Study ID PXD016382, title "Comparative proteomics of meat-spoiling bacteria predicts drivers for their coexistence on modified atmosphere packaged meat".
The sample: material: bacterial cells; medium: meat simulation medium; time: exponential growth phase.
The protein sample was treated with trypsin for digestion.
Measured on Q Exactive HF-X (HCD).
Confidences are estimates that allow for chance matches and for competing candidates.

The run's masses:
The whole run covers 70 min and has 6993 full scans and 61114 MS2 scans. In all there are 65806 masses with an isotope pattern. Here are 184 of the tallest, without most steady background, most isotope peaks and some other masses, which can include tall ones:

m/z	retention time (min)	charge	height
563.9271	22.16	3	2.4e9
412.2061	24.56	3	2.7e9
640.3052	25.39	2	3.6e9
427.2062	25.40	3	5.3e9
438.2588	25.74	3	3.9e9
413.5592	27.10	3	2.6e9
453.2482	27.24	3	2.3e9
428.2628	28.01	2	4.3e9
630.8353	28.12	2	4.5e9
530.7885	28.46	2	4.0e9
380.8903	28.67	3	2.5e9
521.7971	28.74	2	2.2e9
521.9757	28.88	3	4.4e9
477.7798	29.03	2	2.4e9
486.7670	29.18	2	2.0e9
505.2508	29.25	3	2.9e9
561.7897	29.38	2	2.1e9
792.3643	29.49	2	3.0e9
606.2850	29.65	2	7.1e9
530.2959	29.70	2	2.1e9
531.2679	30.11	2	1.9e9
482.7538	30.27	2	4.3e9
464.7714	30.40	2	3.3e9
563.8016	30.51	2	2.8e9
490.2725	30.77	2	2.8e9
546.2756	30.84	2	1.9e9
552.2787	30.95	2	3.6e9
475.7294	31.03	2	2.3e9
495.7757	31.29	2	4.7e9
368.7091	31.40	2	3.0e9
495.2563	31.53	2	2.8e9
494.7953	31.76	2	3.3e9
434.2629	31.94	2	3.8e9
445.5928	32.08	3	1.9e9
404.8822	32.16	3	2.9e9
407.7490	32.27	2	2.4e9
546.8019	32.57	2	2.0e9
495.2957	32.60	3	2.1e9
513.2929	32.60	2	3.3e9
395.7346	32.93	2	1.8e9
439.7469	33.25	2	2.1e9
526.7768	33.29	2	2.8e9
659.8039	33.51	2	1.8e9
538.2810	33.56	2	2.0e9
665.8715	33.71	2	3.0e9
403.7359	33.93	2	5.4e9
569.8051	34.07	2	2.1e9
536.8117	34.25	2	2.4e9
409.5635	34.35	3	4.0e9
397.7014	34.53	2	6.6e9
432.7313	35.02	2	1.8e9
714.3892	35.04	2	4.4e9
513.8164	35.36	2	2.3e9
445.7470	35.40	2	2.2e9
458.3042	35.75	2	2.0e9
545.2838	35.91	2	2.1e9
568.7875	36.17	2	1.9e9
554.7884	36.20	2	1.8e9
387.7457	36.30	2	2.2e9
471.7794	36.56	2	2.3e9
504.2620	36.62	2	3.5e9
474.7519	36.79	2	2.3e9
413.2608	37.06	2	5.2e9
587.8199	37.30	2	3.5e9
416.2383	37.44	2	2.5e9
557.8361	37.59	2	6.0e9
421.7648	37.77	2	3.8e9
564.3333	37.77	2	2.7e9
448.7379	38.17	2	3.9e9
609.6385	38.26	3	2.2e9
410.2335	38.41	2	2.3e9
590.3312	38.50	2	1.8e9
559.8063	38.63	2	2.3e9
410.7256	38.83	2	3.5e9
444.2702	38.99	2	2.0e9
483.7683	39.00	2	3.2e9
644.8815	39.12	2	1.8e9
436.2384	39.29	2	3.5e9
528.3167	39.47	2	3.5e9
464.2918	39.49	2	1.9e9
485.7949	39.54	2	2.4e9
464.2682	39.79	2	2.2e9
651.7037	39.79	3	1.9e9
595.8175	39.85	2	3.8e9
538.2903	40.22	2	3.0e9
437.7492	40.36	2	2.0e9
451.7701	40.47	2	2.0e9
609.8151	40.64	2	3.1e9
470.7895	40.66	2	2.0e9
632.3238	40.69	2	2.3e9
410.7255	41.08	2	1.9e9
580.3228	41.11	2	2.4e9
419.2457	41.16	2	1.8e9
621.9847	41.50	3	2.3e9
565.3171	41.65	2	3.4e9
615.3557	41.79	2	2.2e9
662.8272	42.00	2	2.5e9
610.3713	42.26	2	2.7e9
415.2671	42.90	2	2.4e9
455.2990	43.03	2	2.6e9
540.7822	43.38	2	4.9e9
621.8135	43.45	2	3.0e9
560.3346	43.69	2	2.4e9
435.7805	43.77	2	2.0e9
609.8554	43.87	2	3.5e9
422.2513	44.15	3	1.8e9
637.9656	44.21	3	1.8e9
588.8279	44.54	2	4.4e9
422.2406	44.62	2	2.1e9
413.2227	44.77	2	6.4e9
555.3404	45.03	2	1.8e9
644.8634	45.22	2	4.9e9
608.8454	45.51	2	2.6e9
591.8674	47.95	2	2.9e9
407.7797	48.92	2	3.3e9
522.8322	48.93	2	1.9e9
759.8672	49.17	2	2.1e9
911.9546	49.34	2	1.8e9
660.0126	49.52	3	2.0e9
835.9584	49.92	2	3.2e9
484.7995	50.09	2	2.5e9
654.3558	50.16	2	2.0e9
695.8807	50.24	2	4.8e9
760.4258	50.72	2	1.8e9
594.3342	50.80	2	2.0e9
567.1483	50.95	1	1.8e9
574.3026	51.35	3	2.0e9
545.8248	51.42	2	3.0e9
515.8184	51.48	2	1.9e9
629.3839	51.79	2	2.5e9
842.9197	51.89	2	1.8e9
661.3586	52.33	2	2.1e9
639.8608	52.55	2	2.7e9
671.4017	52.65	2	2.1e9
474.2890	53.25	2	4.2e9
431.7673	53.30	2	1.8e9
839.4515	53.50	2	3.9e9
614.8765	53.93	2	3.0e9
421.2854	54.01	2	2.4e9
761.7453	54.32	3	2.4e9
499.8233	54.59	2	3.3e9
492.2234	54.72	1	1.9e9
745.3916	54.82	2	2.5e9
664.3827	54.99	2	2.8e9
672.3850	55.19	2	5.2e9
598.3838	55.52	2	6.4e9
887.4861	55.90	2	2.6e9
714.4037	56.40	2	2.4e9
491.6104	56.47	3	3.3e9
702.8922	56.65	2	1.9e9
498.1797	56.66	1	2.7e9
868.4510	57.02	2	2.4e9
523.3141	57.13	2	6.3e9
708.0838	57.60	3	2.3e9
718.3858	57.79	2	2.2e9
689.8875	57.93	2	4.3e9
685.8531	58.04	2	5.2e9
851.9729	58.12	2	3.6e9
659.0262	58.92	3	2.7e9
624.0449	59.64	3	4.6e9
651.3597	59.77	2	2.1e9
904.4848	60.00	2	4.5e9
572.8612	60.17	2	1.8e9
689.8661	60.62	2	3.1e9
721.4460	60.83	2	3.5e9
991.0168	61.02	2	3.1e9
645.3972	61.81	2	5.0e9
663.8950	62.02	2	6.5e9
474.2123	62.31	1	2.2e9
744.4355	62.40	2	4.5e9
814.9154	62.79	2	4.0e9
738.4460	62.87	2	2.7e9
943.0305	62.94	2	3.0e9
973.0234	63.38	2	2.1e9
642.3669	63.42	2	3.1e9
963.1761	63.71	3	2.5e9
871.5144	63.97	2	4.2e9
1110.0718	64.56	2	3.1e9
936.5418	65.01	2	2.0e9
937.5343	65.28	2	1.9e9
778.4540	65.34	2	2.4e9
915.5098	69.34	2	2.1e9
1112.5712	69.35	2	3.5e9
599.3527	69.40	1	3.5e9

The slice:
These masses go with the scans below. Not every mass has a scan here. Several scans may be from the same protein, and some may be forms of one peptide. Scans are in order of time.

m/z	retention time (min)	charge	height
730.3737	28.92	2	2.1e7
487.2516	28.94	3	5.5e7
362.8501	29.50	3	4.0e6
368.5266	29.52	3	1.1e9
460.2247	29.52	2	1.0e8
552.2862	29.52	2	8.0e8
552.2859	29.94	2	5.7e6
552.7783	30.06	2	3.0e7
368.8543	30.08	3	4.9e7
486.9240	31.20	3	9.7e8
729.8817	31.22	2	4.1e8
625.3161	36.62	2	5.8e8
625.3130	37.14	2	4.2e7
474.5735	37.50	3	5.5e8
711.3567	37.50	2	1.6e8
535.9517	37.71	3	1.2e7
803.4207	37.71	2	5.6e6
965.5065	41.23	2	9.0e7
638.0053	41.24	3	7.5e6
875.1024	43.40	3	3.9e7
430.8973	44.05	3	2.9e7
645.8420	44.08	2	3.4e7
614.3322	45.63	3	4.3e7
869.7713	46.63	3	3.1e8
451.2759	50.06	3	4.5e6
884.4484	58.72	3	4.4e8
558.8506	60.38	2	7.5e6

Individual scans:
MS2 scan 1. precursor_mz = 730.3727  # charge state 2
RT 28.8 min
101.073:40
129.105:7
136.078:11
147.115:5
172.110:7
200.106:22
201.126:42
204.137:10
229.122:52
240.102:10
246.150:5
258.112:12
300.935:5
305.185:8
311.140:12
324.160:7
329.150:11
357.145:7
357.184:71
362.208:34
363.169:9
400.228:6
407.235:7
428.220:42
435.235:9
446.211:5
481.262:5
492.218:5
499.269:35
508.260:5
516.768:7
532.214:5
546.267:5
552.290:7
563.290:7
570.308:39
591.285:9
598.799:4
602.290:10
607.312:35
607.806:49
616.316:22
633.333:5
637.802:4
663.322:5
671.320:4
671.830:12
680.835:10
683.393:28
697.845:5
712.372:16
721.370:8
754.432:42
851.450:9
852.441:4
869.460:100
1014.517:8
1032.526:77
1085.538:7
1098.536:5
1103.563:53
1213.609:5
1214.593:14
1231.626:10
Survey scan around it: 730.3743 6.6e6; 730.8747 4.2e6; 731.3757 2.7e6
Assignments: imm(Q) = 101.073, y1-H2O = 129.105, imm(Y) = 136.078, y1 = 147.115, QA-CO internal = 172.110, QA internal = 200.106, a2 = 201.126, y2 = 204.137, b2 = 229.122, EQ-H2O internal = 240.102, EQ internal = 258.112, y3 = 305.185, EQA-H2O internal = 311.140, EQA internal = 329.150, b3 = 357.184, y4 = 362.208, QAY internal = 363.169, a4 = 400.228, b4 = 428.220, y9++ = 435.235, y5-H2O = 481.262, EQAY internal = 492.218, y5 = 499.269, y10++ = 516.768, y11++ = 552.290, a5 = 563.290, y6 = 570.308, b5 = 591.285, y12-H2O++ = 607.312, y12-NH3++ = 607.806, y12++ = 616.316, y13-H2O++ = 671.830, y13++ = 680.835, y7 = 683.393, precursor-H2O++ = 721.370, y8 = 754.432, y9-H2O = 851.450, y9-NH3 = 852.441, y9 = 869.460, y10-H2O = 1014.517, y10 = 1032.526, b10 = 1098.536, y11 = 1103.563, y12-H2O = 1213.609, y12-NH3 = 1214.593, y12 = 1231.626
Proposed peptide: VEQAYN[Deamidated]AIAHGTGK
Conf.: 0.99

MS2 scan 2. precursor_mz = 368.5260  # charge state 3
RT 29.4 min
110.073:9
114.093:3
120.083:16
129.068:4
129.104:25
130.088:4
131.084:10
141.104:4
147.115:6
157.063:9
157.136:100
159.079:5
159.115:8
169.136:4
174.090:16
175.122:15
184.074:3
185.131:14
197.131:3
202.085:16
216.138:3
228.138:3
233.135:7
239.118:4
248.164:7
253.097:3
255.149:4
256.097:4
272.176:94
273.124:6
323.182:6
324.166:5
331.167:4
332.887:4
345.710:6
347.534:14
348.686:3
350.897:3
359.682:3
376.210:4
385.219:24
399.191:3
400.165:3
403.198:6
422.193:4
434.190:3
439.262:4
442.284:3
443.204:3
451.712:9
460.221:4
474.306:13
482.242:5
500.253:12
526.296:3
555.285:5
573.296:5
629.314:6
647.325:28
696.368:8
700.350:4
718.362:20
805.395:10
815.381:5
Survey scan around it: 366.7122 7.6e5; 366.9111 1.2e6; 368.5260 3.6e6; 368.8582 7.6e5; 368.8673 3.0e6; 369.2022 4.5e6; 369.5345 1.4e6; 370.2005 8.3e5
Assignments: imm(H) = 110.073, imm(F) = 120.083, y1-H2O = 129.104, y1-NH3 = 130.088, SA-CO internal = 131.084, y1 = 147.115, a2 = 157.136, SA internal = 159.079, NS-CO internal = 174.090, NS-H2O internal = 184.074, b2 = 185.131, NS internal = 202.085, IN internal = 228.138, HT internal = 239.118, y2 = 248.164, DH internal = 253.097, NSA internal = 273.124, y5++ = 324.166, y6++ = 359.682, FDH internal = 400.165, y7++ = 403.198, y8-NH3++ = 451.712, y8++ = 460.221, y4-H2O = 482.242, y4 = 500.253, y5-H2O = 629.314, y5 = 647.325, y6-H2O = 700.350, y6 = 718.362, y7 = 805.395
Proposed peptide: AINSAFDHTK
Conf.: 0.99

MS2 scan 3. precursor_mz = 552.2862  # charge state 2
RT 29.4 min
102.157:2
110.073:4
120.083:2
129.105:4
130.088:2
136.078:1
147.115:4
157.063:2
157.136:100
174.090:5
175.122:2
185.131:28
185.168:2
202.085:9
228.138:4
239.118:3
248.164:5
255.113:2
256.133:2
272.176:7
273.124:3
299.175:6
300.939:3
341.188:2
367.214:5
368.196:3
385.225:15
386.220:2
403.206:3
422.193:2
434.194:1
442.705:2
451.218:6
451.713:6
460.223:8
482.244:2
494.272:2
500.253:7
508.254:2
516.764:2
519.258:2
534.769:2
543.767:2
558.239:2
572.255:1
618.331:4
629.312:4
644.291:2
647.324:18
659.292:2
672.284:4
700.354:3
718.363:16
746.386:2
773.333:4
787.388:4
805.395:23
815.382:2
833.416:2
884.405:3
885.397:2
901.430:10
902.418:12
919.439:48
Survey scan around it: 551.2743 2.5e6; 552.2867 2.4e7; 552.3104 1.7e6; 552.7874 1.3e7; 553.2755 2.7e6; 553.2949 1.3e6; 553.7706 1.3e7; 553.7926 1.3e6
Same neutral mass as scan 2, in a different charge state and at about the same time. Recurring here: scan 2's b2, y1, y2, y4, y5, y6, y7 and y8++.
Assignments: imm(H) = 110.073, imm(F) = 120.083, y1-H2O = 129.105, y1-NH3 = 130.088, y1 = 147.115, a2 = 157.136, NS-CO internal = 174.090, b2 = 185.131, NS internal = 202.085, IN internal = 228.138, HT internal = 239.118, y2 = 248.164, NSA-H2O internal = 255.113, NSA internal = 273.124, b3 = 299.175, y3-H2O = 367.214, b4-H2O = 368.196, y3 = 385.225, y8-H2O++ = 451.218, y8-NH3++ = 451.713, y8++ = 460.223, y4-H2O = 482.244, y4 = 500.253, y9-NH3++ = 508.254, y9++ = 516.764, precursor-NH3++ = 543.767, y5-H2O = 629.312, y5 = 647.324, y6-H2O = 700.354, y6 = 718.363, y7-H2O = 787.388, y7 = 805.395, y8-H2O = 901.430, y8-NH3 = 902.418, y8 = 919.439
Proposed peptide: AINSAFDHTK
Conf.: 0.99

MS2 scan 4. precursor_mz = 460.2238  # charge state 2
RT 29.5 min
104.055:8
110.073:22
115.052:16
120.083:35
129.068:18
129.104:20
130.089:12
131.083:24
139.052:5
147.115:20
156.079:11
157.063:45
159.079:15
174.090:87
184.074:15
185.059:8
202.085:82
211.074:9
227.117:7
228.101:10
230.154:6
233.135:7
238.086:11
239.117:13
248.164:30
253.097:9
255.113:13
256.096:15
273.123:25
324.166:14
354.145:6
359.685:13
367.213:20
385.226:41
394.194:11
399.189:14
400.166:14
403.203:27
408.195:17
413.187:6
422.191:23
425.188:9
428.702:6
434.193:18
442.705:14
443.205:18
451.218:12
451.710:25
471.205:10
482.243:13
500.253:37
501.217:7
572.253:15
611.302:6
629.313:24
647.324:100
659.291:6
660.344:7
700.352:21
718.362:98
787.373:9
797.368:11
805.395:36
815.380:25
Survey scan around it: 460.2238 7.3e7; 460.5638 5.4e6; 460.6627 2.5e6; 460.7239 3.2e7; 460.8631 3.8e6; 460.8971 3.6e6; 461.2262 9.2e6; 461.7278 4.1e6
Against scan 2, this peptide measures about 184.12 Da lighter. The two peak together, so the shorter may have broken off the longer in the ion source. The peaks in common include scan 2's y2, y4, y5, y5++, y6, y6++, y7 and y7++.
Assignments: imm(H) = 110.073, imm(F) = 120.083, y1-H2O = 129.104, y1-NH3 = 130.089, SA-CO internal = 131.083, y1 = 147.115, SA internal = 159.079, a2 = 174.090, b2-H2O = 184.074, b2-NH3 = 185.059, b2 = 202.085, y2-H2O = 230.154, HT internal = 239.117, y2 = 248.164, DH internal = 253.097, b3-H2O = 255.113, b3-NH3 = 256.096, b3 = 273.123, y5++ = 324.166, DHT internal = 354.145, y6++ = 359.685, y3-H2O = 367.213, y3 = 385.226, y7-H2O++ = 394.194, FDH internal = 400.166, y7++ = 403.203, precursor-H2O++ = 451.218, precursor-NH3++ = 451.710, AFDH internal = 471.205, y4-H2O = 482.243, y4 = 500.253, FDHT internal = 501.217, y5-H2O = 629.313, y5 = 647.324, y6-H2O = 700.352, y6 = 718.362, y7 = 805.395
Proposed peptide: NSAFDHTK
Conf.: 0.99

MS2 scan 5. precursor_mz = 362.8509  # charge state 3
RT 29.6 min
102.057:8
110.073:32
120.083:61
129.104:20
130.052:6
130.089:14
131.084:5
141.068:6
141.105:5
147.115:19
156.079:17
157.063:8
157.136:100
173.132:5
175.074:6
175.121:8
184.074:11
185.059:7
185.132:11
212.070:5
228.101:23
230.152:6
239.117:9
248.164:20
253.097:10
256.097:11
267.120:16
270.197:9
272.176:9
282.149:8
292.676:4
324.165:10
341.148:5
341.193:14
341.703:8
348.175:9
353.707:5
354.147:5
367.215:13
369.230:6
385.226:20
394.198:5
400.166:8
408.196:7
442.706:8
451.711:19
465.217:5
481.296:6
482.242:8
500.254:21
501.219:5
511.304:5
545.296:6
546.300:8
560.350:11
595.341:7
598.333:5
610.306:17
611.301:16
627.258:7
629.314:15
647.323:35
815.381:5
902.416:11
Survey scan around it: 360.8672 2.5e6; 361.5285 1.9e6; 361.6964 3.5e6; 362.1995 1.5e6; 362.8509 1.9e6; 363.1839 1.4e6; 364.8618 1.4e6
Against scan 2, this peptide measures about 17.03 Da lighter. Shared peaks include that scan's b2, y1, y2, y4, y5 and y5++. Moved by the same mass, divided by the ion's charge: that scan's y8++ to 451.711.
Assignments: imm(H) = 110.073, imm(F) = 120.083, y1-H2O = 129.104, y1-NH3 = 130.089, y1 = 147.115, N[Ammonia-loss]S-CO internal = 157.063, a2 = 157.136, N[Ammonia-loss]S internal = 185.059, b2 = 185.132, y2-H2O = 230.152, HT internal = 239.117, y2 = 248.164, DH internal = 253.097, N[Ammonia-loss]SA internal = 256.097, b3 = 282.149, y5++ = 324.165, DHT internal = 354.147, y3-H2O = 367.215, y3 = 385.226, y7-H2O++ = 394.198, FDH internal = 400.166, y8-H2O++ = 442.706, y8++ = 451.711, y4-H2O = 482.242, y4 = 500.254, FDHT internal = 501.219, y5-H2O = 629.314, y5 = 647.323, y8 = 902.416
Proposed peptide: AIN[Ammonia-loss]SAFDHTK
Conf.: 0.75
Lower-ranked matches: none of these, 0.25

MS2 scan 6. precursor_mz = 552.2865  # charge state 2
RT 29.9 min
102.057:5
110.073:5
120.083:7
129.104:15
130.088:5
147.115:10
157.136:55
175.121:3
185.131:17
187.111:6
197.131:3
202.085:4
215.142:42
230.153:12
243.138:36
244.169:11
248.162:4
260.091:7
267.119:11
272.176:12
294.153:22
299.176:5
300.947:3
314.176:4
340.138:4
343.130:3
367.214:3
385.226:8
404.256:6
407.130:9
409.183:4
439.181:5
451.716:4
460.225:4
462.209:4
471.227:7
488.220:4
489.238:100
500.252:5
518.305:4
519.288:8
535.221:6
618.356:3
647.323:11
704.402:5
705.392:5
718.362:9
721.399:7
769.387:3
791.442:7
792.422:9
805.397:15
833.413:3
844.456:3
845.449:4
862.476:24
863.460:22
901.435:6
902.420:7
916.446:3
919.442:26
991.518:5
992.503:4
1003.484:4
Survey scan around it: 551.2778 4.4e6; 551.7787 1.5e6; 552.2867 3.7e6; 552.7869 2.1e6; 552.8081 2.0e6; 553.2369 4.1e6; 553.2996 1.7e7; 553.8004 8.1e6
Same precursor as scan 3 and at about the same time. Recurring here: scan 3's y2, y3, y4, y5, y6, y7, y8 and y8++.
Assignments: imm(H) = 110.073, imm(F) = 120.083, y1-H2O = 129.104, y1-NH3 = 130.088, y1 = 147.115, a2 = 157.136, b2 = 185.131, y2-H2O = 230.153, y2 = 248.162, b3 = 299.176, y3-H2O = 367.214, y3 = 385.226, y8-NH3++ = 451.716, y8++ = 460.225, y4 = 500.252, y5 = 647.323, y6 = 718.362, y7 = 805.397, y8-H2O = 901.435, y8-NH3 = 902.420, y8 = 919.442
Proposed peptide: AINSAFDHTK
Conf.: 0.99
Probably co-isolated: LEASSVNGTVK/2 at m/z 552.81, with b2 = 243.138, b3 = 314.176, y4 = 404.256, y5 = 518.305, y7 = 704.402, y8 = 791.442, y9 = 862.476, y10 = 991.518

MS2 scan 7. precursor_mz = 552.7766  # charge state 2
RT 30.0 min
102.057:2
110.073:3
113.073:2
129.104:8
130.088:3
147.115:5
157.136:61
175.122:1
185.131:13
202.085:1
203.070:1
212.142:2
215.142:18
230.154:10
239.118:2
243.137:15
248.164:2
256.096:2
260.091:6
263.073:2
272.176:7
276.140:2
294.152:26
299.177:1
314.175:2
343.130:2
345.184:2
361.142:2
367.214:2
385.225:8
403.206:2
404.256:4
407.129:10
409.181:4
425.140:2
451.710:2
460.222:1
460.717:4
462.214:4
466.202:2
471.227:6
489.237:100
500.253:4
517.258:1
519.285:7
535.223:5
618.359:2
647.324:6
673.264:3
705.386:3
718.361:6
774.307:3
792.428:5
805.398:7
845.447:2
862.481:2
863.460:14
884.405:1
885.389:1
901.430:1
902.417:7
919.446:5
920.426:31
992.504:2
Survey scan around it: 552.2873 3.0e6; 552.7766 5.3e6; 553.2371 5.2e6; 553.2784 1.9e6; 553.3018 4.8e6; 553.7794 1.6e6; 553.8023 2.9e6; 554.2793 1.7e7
Relative to scan 6, the neutral mass is about 0.98 Da heavier. The peaks in common include that scan's b2, y1, y2, y3, y4, y5, y6 and y7. Shifted by that mass, divided by the ion's charge: that scan's y8 to 920.426, y8++ to 460.717.
Assignments: imm(H) = 110.073, y1-H2O = 129.104, y1-NH3 = 130.088, y1 = 147.115, a2 = 157.136, b2 = 185.131, y2-H2O = 230.154, y2 = 248.164, y3-H2O = 367.214, y3 = 385.225, y7++ = 403.206, y8-H2O++ = 451.710, y8++ = 460.717, y4 = 500.253, y9++ = 517.258, y5 = 647.324, y6 = 718.361, y7 = 805.398, y8-H2O = 902.417, y8 = 920.426
Proposed peptide: AIN[Deamidated]SAFDHTK
Conf.: 0.98

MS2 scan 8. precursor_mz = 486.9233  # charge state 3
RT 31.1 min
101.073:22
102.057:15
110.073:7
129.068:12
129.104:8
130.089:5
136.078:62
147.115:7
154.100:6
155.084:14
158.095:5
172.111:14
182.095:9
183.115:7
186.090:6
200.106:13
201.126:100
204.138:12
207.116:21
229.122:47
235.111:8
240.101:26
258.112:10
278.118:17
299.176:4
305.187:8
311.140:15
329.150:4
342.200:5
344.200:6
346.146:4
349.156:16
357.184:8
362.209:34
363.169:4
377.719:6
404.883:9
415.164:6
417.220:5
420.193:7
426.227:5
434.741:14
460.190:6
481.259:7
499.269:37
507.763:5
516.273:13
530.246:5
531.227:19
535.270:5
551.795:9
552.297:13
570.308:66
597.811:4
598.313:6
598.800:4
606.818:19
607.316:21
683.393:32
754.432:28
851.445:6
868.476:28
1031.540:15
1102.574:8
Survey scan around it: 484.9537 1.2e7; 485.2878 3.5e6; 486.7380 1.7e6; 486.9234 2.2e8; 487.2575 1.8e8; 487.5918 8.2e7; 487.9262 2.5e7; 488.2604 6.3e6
Relative to scan 1, this peptide measures about 0.98 Da lighter. Shared peaks include scan 1's y1, y2, y3, y4, y5, y6, y7 and y8. Shifted by that mass, divided by the ion's charge: that scan's y9 to 868.476, y9++ to 434.741, y10 to 1031.540, y10++ to 516.273, y11 to 1102.574.
Assignments: imm(Q) = 101.073, imm(E) = 102.057, imm(H) = 110.073, y1-H2O = 129.104, y1-NH3 = 130.089, imm(Y) = 136.078, y1 = 147.115, NA-CO internal = 158.095, QA-CO internal = 172.111, NA internal = 186.090, QA internal = 200.106, a2 = 201.126, y2 = 204.138, AY-CO internal = 207.116, b2 = 229.122, AY internal = 235.111, EQ-H2O internal = 240.101, EQ internal = 258.112, YN internal = 278.118, NAI internal = 299.176, y3 = 305.187, EQA-H2O internal = 311.140, EQA internal = 329.150, y7++ = 342.200, y4-H2O = 344.200, AYN internal = 349.156, b3 = 357.184, y4 = 362.209, QAY internal = 363.169, y8++ = 377.719, AYNA internal = 420.193, y9-NH3++ = 426.227, y9++ = 434.741, y5-H2O = 481.259, y5 = 499.269, y10-NH3++ = 507.763, y10++ = 516.273, y11++ = 551.795, y6-H2O = 552.297, y6 = 570.308, y12-H2O++ = 606.818, y12-NH3++ = 607.316, y7 = 683.393, y8 = 754.432, y9-NH3 = 851.445, y9 = 868.476, y10 = 1031.540, y11 = 1102.574
Proposed peptide: VEQAYNAIAHGTGK
Conf.: 0.99

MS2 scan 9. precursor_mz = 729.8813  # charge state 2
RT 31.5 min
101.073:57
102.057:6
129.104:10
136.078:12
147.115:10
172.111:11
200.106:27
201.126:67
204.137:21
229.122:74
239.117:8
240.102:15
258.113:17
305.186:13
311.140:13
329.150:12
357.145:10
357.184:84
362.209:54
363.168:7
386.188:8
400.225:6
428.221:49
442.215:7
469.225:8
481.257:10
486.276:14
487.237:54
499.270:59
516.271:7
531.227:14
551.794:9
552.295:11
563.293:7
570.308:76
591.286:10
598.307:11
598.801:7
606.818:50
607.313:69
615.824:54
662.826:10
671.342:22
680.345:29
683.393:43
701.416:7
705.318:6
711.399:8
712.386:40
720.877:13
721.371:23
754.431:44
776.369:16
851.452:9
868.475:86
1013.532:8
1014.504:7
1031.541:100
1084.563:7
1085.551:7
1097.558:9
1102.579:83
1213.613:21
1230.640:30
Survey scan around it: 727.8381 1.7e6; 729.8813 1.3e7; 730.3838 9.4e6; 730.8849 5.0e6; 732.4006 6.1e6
Same neutral mass as scan 8, at another charge and at about the same time. Shared peaks include scan 8's y6, y7, y8, y9, y10, y10++, y11 and y11++.
Assignments: imm(Q) = 101.073, imm(E) = 102.057, y1-H2O = 129.104, imm(Y) = 136.078, y1 = 147.115, QA-CO internal = 172.111, QA internal = 200.106, a2 = 201.126, y2 = 204.137, b2 = 229.122, EQ-H2O internal = 240.102, EQ internal = 258.113, y3 = 305.186, EQA-H2O internal = 311.140, EQA internal = 329.150, b3 = 357.184, y4 = 362.209, a4 = 400.225, b4 = 428.221, y5-H2O = 481.257, y5 = 499.270, y10++ = 516.271, y11++ = 551.794, y6-H2O = 552.295, a5 = 563.293, y6 = 570.308, b5 = 591.286, y12-H2O++ = 606.818, y12-NH3++ = 607.313, y12++ = 615.824, y13-H2O++ = 671.342, y13++ = 680.345, y7 = 683.393, precursor-H2O++ = 720.877, precursor-NH3++ = 721.371, y8 = 754.431, b7 = 776.369, y9-NH3 = 851.452, y9 = 868.475, y10-H2O = 1013.532, y10 = 1031.541, y11-H2O = 1084.563, y11-NH3 = 1085.551, b10 = 1097.558, y11 = 1102.579, y12-NH3 = 1213.613, y12 = 1230.640
Proposed peptide: VEQAYNAIAHGTGK
Conf.: 0.99

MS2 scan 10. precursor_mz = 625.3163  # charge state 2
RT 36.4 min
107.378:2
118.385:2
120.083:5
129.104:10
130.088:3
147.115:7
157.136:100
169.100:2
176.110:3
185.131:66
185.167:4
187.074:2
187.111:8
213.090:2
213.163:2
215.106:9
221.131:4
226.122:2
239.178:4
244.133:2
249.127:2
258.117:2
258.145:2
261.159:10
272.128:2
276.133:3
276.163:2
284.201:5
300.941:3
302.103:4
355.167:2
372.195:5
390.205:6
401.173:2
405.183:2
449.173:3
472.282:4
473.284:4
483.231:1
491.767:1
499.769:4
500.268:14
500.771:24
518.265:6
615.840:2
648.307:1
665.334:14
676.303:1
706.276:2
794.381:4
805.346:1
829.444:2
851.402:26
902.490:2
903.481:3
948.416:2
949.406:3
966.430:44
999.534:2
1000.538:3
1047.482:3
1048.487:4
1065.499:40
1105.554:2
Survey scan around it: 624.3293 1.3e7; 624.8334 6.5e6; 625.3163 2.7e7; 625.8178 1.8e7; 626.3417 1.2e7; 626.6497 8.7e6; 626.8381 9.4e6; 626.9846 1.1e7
Assignments: imm(F) = 120.083, y1-H2O = 129.104, y1-NH3 = 130.088, y1 = 147.115, a2 = 157.136, b2 = 185.131, IV-CO internal = 185.167, GE internal = 187.074, VD-CO internal = 187.111, IV internal = 213.163, VD internal = 215.106, y2-NH3 = 244.133, y2 = 261.159, VDG internal = 272.128, b3 = 284.201, DGE internal = 302.103, y3-H2O = 372.195, y3 = 390.205, VDGE internal = 401.173, EFQ internal = 405.183, DGEF internal = 449.173, y4 = 518.265, y5-NH3 = 648.307, y5 = 665.334, y6 = 794.381, y7 = 851.402, y8-H2O = 948.416, y8-NH3 = 949.406, y8 = 966.430, y9-H2O = 1047.482, y9 = 1065.499
Proposed peptide: AIVDGEFQENK
Conf.: 0.99

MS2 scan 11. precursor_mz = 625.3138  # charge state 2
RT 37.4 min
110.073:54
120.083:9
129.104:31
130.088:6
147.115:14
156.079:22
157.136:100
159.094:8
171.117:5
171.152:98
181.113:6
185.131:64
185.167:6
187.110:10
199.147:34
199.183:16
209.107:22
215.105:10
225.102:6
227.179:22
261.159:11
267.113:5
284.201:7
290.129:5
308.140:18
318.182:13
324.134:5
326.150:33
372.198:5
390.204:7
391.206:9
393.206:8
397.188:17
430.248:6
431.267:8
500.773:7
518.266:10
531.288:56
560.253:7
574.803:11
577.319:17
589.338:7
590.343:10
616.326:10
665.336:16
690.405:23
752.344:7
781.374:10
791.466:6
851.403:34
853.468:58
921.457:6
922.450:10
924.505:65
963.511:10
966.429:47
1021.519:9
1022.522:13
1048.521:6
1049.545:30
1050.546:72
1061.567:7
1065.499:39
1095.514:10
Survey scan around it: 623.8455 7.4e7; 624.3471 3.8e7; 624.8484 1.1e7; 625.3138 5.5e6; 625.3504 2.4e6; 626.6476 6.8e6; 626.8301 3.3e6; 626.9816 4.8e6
Same precursor as scan 10. Recurring here: scan 10's y1, y2, y3, y4, y5, y7, y8 and y9.
Assignments: imm(F) = 120.083, y1-H2O = 129.104, y1-NH3 = 130.088, y1 = 147.115, a2 = 157.136, b2 = 185.131, y2 = 261.159, b3 = 284.201, y3 = 390.204, y4 = 518.266, y5 = 665.336, y7 = 851.403, y8 = 966.429, y9 = 1065.499
Proposed peptide: AIVDGEFQENK
Conf.: 0.99
Probably co-isolated: TSHAYLFTGPR/2 at m/z 625.33, with b3 = 326.150, b4 = 397.188, y4 = 430.248, b5 = 560.253, y5 = 577.319, y6 = 690.405, y7 = 853.468, b8 = 921.457, y8 = 924.505, y9 = 1061.567

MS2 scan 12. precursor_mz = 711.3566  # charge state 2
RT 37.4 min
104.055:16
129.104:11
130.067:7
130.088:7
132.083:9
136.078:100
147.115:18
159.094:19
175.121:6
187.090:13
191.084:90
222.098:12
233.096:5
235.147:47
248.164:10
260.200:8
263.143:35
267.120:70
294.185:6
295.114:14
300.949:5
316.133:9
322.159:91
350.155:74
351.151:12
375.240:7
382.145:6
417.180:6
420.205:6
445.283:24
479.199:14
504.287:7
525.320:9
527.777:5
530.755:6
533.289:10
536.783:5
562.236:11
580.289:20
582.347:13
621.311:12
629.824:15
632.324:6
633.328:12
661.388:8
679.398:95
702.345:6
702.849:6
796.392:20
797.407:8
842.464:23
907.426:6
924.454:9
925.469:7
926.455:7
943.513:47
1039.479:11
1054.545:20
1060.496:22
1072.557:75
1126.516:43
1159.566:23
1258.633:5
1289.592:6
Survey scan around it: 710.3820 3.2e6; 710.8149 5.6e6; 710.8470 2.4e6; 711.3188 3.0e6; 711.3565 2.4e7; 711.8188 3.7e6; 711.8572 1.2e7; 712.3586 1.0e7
Assignments: y1-H2O = 129.104, y1-NH3 = 130.088, imm(Y) = 136.078, y1 = 147.115, imm(W) = 159.094, y2 = 260.200, WE internal = 316.133, a2 = 322.159, b2 = 350.155, WET internal = 417.180, PHGQ internal = 420.205, y4 = 445.283, b3 = 479.199, y9-H2O++ = 527.777, PHGQL internal = 533.289, y9++ = 536.783, b4-H2O = 562.236, y5 = 582.347, y10-NH3++ = 621.311, y10++ = 629.824, y6 = 679.398, precursor-H2O++ = 702.345, precursor-NH3++ = 702.849, y7 = 842.464, y8 = 943.513, y9-H2O = 1054.545, y9 = 1072.557, y10 = 1258.633
Proposed peptide: YWETYPHGQLK
Conf.: 0.99

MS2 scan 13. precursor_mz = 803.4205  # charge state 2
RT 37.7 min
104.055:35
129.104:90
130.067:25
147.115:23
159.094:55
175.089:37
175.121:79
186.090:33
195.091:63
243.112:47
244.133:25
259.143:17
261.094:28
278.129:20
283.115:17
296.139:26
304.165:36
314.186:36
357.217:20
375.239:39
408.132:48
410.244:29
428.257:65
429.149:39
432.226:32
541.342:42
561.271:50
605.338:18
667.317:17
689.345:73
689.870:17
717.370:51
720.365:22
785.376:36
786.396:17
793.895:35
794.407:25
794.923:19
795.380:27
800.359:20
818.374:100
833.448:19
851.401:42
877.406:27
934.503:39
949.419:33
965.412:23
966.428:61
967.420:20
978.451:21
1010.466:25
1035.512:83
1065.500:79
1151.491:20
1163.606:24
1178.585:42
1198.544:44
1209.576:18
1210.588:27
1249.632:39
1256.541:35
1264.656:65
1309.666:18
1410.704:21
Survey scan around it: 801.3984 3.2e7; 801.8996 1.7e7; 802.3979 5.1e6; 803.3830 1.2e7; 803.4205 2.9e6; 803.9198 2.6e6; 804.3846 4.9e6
Compared with scan 10, this peptide measures about 356.21 Da heavier. Recurring here: scan 10's y1, y7, y8 and y9. Moved by the same mass: scan 10's b2 to 541.342 (b5 here).
Assignments: y1-H2O = 129.104, y1 = 147.115, y2-NH3 = 244.133, b3 = 357.217, b4-H2O = 410.244, b4 = 428.257, b5 = 541.342, y7 = 851.401, y8 = 966.428, y9 = 1065.500, y10 = 1178.585, y11 = 1249.632
Proposed peptide: IDKAIVDGEFQENK
Conf.: 0.99

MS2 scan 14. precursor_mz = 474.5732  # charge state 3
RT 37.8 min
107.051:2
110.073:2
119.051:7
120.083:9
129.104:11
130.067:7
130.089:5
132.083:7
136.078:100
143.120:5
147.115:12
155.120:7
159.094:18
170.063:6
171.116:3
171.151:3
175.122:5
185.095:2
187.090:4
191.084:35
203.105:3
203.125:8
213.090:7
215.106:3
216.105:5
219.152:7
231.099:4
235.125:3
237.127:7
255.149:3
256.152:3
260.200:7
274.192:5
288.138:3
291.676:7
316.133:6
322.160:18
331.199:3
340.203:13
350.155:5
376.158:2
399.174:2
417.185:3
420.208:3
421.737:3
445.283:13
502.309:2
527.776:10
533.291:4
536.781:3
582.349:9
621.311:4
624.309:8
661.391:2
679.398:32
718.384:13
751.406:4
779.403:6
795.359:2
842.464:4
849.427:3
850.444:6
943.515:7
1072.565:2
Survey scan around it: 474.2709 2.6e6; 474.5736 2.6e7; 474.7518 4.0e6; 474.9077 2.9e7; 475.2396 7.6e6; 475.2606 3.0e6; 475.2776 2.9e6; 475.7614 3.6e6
The same neutral mass as scan 12, at another charge and at about the same time. Recurring here: scan 12's y2, y4, y5, y6, y7, y8, y9 and y9++.
Assignments: imm(H) = 110.073, y1-H2O = 129.104, y1-NH3 = 130.089, imm(Y) = 136.078, y1 = 147.115, imm(W) = 159.094, ET-CO internal = 203.105, ET-H2O internal = 213.090, ET internal = 231.099, PH internal = 235.125, y2 = 260.200, WE-CO internal = 288.138, y5++ = 291.676, WE internal = 316.133, a2 = 322.160, y6++ = 340.203, b2 = 350.155, WET-H2O internal = 399.174, WET internal = 417.185, PHGQ internal = 420.208, y7++ = 421.737, y4 = 445.283, y9-H2O++ = 527.776, PHGQL internal = 533.291, y9++ = 536.781, y5 = 582.349, y10-NH3++ = 621.311, y6 = 679.398, y7 = 842.464, y8 = 943.515, y9 = 1072.565
Proposed peptide: YWETYPHGQLK
Conf.: 0.98

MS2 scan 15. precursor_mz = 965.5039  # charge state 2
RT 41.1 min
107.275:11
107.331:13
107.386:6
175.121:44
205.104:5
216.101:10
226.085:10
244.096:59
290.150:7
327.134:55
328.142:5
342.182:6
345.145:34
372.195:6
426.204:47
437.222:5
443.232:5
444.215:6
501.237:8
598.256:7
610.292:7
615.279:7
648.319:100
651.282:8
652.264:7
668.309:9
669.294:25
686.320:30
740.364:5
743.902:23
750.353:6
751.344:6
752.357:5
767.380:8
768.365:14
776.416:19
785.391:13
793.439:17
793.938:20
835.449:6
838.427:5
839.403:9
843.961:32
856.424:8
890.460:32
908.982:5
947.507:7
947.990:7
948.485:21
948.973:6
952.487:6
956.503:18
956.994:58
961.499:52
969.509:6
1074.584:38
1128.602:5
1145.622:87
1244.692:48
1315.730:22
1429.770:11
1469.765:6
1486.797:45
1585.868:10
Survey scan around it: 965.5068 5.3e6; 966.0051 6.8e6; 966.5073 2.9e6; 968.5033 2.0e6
Assignments: y1 = 175.121, a2 = 216.101, b2-H2O = 226.085, b2 = 244.096, y2 = 290.150, b3-H2O = 327.134, VGNA internal = 342.182, b3 = 345.145, TVGN internal = 372.195, b4-H2O = 426.204, y3 = 437.222, b4 = 444.215, b5 = 501.237, b6-NH3 = 598.256, b6 = 615.279, y5 = 648.319, b7-H2O = 668.309, b7-NH3 = 669.294, b7 = 686.320, y14++ = 743.902, b8-H2O = 767.380, b8-NH3 = 768.365, y6 = 776.416, b8 = 785.391, y15++ = 793.439, y15++ iso1 = 793.938, y16-NH3++ = 835.449, b9-NH3 = 839.403, y16++ = 843.961, b9 = 856.424, y7 = 890.460, b10-NH3 = 952.487, precursor-H2O++ = 956.503, precursor-NH3++ = 956.994, y8 = 961.499, b10 = 969.509, y9 = 1074.584, y10-NH3 = 1128.602, y10 = 1145.622, y11 = 1244.692, y12 = 1315.730, y13 = 1429.770, y14-NH3 = 1469.765, y14 = 1486.797, y15 = 1585.868
Proposed peptide: NETVGNAVALANKPNFDR
Conf.: 0.99

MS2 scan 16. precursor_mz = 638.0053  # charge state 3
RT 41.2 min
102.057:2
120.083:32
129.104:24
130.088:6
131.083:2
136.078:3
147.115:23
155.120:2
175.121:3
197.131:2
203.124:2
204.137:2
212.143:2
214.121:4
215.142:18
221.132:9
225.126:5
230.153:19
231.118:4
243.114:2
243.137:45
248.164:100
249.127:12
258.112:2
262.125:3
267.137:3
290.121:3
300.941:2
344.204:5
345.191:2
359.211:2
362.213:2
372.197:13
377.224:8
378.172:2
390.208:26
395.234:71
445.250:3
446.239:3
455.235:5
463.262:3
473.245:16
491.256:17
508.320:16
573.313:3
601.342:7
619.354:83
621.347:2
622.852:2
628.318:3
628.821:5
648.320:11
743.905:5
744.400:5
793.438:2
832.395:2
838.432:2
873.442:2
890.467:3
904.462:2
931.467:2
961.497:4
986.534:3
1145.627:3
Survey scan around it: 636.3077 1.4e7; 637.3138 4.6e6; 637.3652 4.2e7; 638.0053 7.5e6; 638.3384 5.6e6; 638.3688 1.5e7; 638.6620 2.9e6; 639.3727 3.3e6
Assignments: imm(E) = 102.057, imm(F) = 120.083, y1 = 175.121, y10++ = 573.313, y11++ = 622.852, y5 = 648.320, y14++ = 743.905, y15++ = 793.438, b9 = 838.432, y7-NH3 = 873.442, y17-H2O++ = 890.467, y8 = 961.497, y10 = 1145.627
Proposed peptide: NET[Dehydrated]VGNAVALANKPNFDR
Conf.: 0.25
Lower-ranked matches: NE[Dehydrated]TVGNAVALANKPNFDR, 0.15; none of these, 0.60
Too few site-determining ions to place the modification firmly.

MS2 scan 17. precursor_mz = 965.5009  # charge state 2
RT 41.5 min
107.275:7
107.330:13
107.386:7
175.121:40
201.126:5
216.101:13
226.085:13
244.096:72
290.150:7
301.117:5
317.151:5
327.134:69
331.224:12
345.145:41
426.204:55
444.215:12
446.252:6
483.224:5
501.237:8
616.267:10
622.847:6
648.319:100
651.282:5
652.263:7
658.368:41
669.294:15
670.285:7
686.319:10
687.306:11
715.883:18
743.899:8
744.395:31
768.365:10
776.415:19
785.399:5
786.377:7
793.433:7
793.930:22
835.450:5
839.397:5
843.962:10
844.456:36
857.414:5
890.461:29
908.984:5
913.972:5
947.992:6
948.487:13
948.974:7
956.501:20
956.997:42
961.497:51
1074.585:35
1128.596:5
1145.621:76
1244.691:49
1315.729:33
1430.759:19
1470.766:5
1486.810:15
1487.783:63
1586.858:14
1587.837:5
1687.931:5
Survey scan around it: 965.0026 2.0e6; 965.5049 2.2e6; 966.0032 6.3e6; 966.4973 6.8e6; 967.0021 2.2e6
Same precursor as scan 15 and at about the same time. Recurring here: that scan's y8, y9, y10, y11, y12, y14++, y15++ and y16++.
Assignments: y1 = 175.121, TV internal = 201.126, a2 = 216.101, b2-H2O = 226.085, b2 = 244.096, y2 = 290.150, a3 = 317.151, b3-H2O = 327.134, b3 = 345.145, b4-H2O = 426.204, b4 = 444.215, b5-H2O = 483.224, b5 = 501.237, y11++ = 622.847, y5 = 648.319, y12++ = 658.368, b7-NH3 = 669.294, b7 = 686.319, y14++ = 743.899, b8-NH3 = 768.365, y6 = 776.415, y15++ = 793.433, y16-NH3++ = 835.450, b9-NH3 = 839.397, y16++ = 843.962, y7 = 890.461, precursor-H2O++ = 956.501, precursor-NH3++ = 956.997, y8 = 961.497, y9 = 1074.585, y10-NH3 = 1128.596, y10 = 1145.621, y11 = 1244.691, y12 = 1315.729
Proposed peptide: NETVGNAVALANKPNFDR
Conf.: 0.90

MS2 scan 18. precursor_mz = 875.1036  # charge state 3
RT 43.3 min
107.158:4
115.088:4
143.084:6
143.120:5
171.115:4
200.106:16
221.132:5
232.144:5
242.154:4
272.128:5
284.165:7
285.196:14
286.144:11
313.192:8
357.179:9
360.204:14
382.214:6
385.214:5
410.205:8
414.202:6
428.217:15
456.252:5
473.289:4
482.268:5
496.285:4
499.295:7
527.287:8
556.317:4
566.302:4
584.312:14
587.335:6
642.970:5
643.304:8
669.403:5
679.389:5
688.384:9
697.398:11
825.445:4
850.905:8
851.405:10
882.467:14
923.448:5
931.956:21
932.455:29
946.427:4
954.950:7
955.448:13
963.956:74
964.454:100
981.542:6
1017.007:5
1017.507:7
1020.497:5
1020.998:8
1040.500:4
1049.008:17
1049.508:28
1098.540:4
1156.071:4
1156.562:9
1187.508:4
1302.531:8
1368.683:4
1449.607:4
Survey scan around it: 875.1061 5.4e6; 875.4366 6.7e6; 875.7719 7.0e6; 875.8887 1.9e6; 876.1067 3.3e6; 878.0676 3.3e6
Assignments: a2 = 115.088, b2 = 143.084, GL-CO internal = 143.120, GL internal = 171.115, b3 = 200.106, y2 = 232.144, AGL internal = 242.154, DVG internal = 272.128, a4 = 285.196, GLD internal = 286.144, b4 = 313.192, y4 = 360.204, GLDV internal = 385.214, b5-H2O = 410.205, b5 = 428.217, y5 = 473.289, y10-H2O++ = 482.268, a6 = 499.295, b6 = 527.287, a7 = 556.317, b7-H2O = 566.302, b7 = 584.312, y6 = 587.335, a8 = 669.403, b8-H2O = 679.389, y7 = 688.384, b8 = 697.398, y8 = 825.445, y17++ = 850.905, y17++ iso1 = 851.405, y9 = 882.467, y19-CH4SO++ = 931.956, y19-CH4SO++ iso1 = 932.455, y19-H2O++ = 954.950, y19-NH3++ = 955.448, y19++ = 963.956, y19++ iso1 = 964.454, y10 = 981.542, y21-CH4SO++ = 1017.007, y21-CH4SO++ iso1 = 1017.507, y20++ = 1020.497, y20++ iso1 = 1020.998, y21-NH3++ = 1040.500, y21++ = 1049.008, y21++ iso1 = 1049.508, y22++ = 1098.540, y14 = 1368.683
Proposed peptide: AAGLDVGLPEGQM[Oxidation]GNSEVGHTNIGAGR
Conf.: 0.99

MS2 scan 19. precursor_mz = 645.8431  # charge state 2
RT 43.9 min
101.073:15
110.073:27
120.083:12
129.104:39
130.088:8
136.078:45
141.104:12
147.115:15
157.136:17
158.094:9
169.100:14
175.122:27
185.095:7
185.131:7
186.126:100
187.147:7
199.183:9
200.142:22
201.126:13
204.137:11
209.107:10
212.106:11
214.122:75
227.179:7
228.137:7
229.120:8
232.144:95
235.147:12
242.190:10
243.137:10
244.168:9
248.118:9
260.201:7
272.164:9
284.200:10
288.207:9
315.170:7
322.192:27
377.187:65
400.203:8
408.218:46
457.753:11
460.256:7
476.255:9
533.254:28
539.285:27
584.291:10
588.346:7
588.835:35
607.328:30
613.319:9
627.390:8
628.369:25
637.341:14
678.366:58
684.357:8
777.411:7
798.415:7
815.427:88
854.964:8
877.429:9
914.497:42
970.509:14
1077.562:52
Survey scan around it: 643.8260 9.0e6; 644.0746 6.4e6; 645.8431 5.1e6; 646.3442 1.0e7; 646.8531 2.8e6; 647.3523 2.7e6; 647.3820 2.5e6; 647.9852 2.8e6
Assignments: imm(H) = 110.073, imm(F) = 120.083, imm(Y) = 136.078, y1-NH3 = 158.094, y1 = 175.122, a2 = 186.126, LD-CO internal = 201.126, HA internal = 209.107, b2 = 214.122, LD internal = 229.120, y2 = 232.144, b3 = 377.187, YVH internal = 400.203, y7++ = 408.218, y8++ = 457.753, y4 = 460.256, b4 = 476.255, y9++ = 539.285, y5 = 607.328, b5 = 613.319, y6 = 678.366, b6 = 684.357, y7 = 815.427, y8 = 914.497, y9 = 1077.562
Proposed peptide: NVYVHAFLDGR
Conf.: 0.99

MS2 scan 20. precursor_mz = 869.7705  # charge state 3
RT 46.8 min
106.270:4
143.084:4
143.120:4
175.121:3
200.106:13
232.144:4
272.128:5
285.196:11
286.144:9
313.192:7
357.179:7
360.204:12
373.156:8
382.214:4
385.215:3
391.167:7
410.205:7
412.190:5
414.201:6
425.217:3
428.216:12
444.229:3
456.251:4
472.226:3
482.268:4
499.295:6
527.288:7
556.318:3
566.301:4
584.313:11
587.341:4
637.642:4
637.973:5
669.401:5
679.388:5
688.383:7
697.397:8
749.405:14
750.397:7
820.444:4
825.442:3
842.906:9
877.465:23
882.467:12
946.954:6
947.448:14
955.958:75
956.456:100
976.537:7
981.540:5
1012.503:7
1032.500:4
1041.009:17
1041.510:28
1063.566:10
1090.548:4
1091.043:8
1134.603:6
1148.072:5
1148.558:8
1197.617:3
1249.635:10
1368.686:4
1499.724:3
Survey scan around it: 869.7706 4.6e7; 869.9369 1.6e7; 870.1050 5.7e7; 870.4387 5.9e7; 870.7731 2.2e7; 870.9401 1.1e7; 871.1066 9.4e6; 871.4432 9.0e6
Compared with scan 18, this peptide measures about 16.00 Da lighter. The peaks in common include that scan's y2, y4, y6, y7, y8, y9, y10 and y14. Moved by the same mass, divided by the ion's charge: that scan's y17++ to 842.906, y19++ to 955.958, y20++ to 1012.503, y21++ to 1041.009, y22++ to 1090.548.
Assignments: b2 = 143.084, y1 = 175.121, b3 = 200.106, y2 = 232.144, DVG internal = 272.128, a4 = 285.196, GLD internal = 286.144, b4 = 313.192, y4 = 360.204, GLDV internal = 385.215, b5-H2O = 410.205, PEGQ internal = 412.190, b5 = 428.216, y10-H2O++ = 482.268, a6 = 499.295, b6 = 527.288, a7 = 556.318, b7-H2O = 566.301, b7 = 584.313, y6 = 587.341, a8 = 669.401, b8-H2O = 679.388, y7 = 688.383, b8 = 697.397, y8 = 825.442, y17++ = 842.906, y9 = 882.467, y19-H2O++ = 946.954, y19-NH3++ = 947.448, y19++ = 955.958, y19++ iso1 = 956.456, y10 = 981.540, y20++ = 1012.503, y21-NH3++ = 1032.500, y21++ = 1041.009, y21++ iso1 = 1041.510, y22++ = 1090.548, y22++ iso1 = 1091.043, y23++ = 1148.072, y12 = 1197.617, y14 = 1368.686, y15 = 1499.724
Proposed peptide: AAGLDVGLPEGQMGNSEVGHTNIGAGR
Conf.: 0.99
Probably co-isolated: EFNVDASVGAPQVSYR/2 at m/z 869.93, with b3 = 391.167, y3 = 425.217, y6 = 749.405, y7 = 820.444, y8 = 877.465, y9 = 976.537, y10 = 1063.566, y11 = 1134.603, y12 = 1249.635

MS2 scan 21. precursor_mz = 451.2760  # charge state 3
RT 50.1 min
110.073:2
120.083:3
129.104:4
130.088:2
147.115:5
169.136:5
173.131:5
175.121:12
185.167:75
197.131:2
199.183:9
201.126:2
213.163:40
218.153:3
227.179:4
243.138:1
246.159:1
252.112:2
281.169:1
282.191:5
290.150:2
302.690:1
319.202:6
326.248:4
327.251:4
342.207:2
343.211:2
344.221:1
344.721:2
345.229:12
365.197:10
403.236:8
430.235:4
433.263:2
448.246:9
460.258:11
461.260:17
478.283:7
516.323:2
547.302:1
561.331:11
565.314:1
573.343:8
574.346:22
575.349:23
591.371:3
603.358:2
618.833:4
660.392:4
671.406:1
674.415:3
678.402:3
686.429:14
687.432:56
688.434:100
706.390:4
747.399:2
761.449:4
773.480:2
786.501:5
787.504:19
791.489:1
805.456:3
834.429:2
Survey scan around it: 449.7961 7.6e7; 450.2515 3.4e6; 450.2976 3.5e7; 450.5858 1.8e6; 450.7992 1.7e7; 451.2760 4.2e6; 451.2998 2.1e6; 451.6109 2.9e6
Assignments: imm(H) = 110.073, y1-H2O = 129.104, y1-NH3 = 130.088, y1 = 147.115, y2-NH3 = 201.126, y2 = 218.153, y5++ = 281.169, y3 = 319.202, b3 = 365.197, y4-H2O = 430.235, y4 = 448.246, b4-NH3 = 461.260, b4 = 478.283, y5 = 561.331, b5-NH3 = 574.346, b5 = 591.371, b11++ = 603.358, b6-H2O = 660.392, y6 = 674.415, b6 = 678.402, y7 = 761.449, b7-H2O = 773.480, b7 = 791.489
Proposed peptide: INHLISLIETAK
Conf.: 0.99

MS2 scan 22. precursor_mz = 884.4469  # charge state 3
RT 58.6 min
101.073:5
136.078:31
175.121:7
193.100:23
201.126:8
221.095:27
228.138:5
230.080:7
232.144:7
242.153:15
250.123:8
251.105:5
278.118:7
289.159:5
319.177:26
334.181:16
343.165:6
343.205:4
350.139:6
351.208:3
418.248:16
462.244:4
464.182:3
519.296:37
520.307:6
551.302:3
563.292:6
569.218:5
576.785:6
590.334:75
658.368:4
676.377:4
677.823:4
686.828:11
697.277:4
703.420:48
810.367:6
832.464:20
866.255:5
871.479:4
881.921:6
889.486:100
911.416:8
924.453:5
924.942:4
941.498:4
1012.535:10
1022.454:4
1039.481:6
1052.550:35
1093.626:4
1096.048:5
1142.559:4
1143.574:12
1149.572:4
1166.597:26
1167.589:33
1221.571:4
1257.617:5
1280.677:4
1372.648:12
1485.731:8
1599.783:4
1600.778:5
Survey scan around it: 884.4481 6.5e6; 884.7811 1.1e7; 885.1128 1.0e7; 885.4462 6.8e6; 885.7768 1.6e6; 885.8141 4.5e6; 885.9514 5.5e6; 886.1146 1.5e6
Assignments: imm(Q) = 101.073, imm(Y) = 136.078, y1 = 175.121, a2 = 193.100, TV internal = 201.126, b2 = 221.095, LN internal = 228.138, ND internal = 230.080, y2 = 232.144, IQ internal = 242.153, NY-CO internal = 250.123, NY internal = 278.118, y3 = 319.177, b3 = 334.181, NDL internal = 343.165, y7-H2O++ = 343.205, YGE internal = 350.139, y4 = 418.248, b8-H2O++ = 462.244, NYGE internal = 464.182, y5 = 519.296, b5 = 563.292, y6 = 590.334, b6-H2O = 658.368, b6 = 676.377, b12-H2O++ = 677.823, b12++ = 686.828, y7 = 703.420, y8 = 832.464, y9-H2O = 871.479, b15++ = 881.921, y9 = 889.486, y17++ = 924.453, b8 = 941.498, b9 = 1012.535, y10 = 1052.550, b10 = 1143.574, y11-NH3 = 1149.572, y11 = 1166.597, b11 = 1257.617, b12 = 1372.648, b13 = 1485.731, b14 = 1599.783, b14 iso1 = 1600.778
Proposed peptide: GYIQTLQHAMNDLNYGEIATVSGR
Conf.: 0.99

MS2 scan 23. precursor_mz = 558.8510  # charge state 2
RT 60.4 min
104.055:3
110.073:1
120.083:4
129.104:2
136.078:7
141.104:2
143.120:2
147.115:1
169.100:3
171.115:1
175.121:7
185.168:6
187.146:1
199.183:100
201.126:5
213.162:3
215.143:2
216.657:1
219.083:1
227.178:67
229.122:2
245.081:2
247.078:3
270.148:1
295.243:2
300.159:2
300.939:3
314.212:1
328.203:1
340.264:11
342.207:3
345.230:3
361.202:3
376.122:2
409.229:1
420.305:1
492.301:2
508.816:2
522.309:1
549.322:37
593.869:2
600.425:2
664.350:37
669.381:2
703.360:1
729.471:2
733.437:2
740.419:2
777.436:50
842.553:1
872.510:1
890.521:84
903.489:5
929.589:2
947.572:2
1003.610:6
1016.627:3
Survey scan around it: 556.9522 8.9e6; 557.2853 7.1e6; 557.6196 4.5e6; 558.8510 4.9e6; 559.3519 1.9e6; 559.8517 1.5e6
Assignments: imm(F) = 120.083, GL-CO internal = 143.120, GL internal = 171.115, y1 = 175.121, a2 = 199.183, LD-CO internal = 201.126, b2 = 227.178, LD internal = 229.122, y3-NH3 = 328.203, b3 = 340.264, ILD internal = 342.207, y3 = 345.230, y4 = 492.301, y5 = 549.322, y6 = 664.350, y7 = 777.436, y8-H2O = 872.510, y8 = 890.521, y9 = 1003.610
Proposed peptide: IIILDGFGLR
Conf.: 0.99

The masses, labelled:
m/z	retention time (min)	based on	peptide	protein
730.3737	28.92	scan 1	VEQAYN[Deamidated]AIAHGTGK	gpmI
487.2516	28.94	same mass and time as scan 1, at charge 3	VEQAYN[Deamidated]AIAHGTGK	gpmI
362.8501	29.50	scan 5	AIN[Ammonia-loss]SAFDHTK (uncertain)	gpmI, if the peptide is right
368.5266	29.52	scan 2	AINSAFDHTK	gpmI
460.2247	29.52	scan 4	NSAFDHTK	gpmI
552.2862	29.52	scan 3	AINSAFDHTK	gpmI
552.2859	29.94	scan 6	AINSAFDHTK	gpmI
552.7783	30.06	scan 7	AIN[Deamidated]SAFDHTK	gpmI
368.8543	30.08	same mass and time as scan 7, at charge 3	AIN[Deamidated]SAFDHTK	gpmI
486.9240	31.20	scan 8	VEQAYNAIAHGTGK	gpmI
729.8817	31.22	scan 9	VEQAYNAIAHGTGK	gpmI
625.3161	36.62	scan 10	AIVDGEFQENK	gpmI
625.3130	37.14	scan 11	AIVDGEFQENK	gpmI
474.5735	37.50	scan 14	YWETYPHGQLK	gpmI
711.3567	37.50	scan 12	YWETYPHGQLK	gpmI
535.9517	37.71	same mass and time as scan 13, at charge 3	IDKAIVDGEFQENK	gpmI
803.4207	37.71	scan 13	IDKAIVDGEFQENK	gpmI
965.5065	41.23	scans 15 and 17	NETVGNAVALANKPNFDR	gpmI
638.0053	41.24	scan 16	NET[Dehydrated]VGNAVALANKPNFDR (only a guess)	gpmI, if the peptide is right
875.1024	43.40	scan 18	AAGLDVGLPEGQM[Oxidation]GNSEVGHTNIGAGR	gpmI
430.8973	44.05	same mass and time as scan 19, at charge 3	NVYVHAFLDGR	gpmI
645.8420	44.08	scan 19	NVYVHAFLDGR	gpmI
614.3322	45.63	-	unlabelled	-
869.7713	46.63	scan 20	AAGLDVGLPEGQMGNSEVGHTNIGAGR	gpmI
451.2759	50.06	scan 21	INHLISLIETAK	gpmI
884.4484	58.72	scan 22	GYIQTLQHAMNDLNYGEIATVSGR	gpmI
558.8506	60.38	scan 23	IIILDGFGLR	gpmI

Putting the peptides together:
- Scans 1, 2, 3, 4, 6, 7, 8, 9, 10, 11, 12, 13, 14, 15, 17, 18, 19, 20, 21, 22 and 23: 12 peptides of 2,3-bisphosphoglycerate-independent phosphoglycerate mutase (gpmI, A0A2R7ZYQ7). These scans cover residues 8-73, 82-105, 126-137, 143-153, 162-185 and 198-211 of its 509 residues. Scans 5 and 16 may belong here too.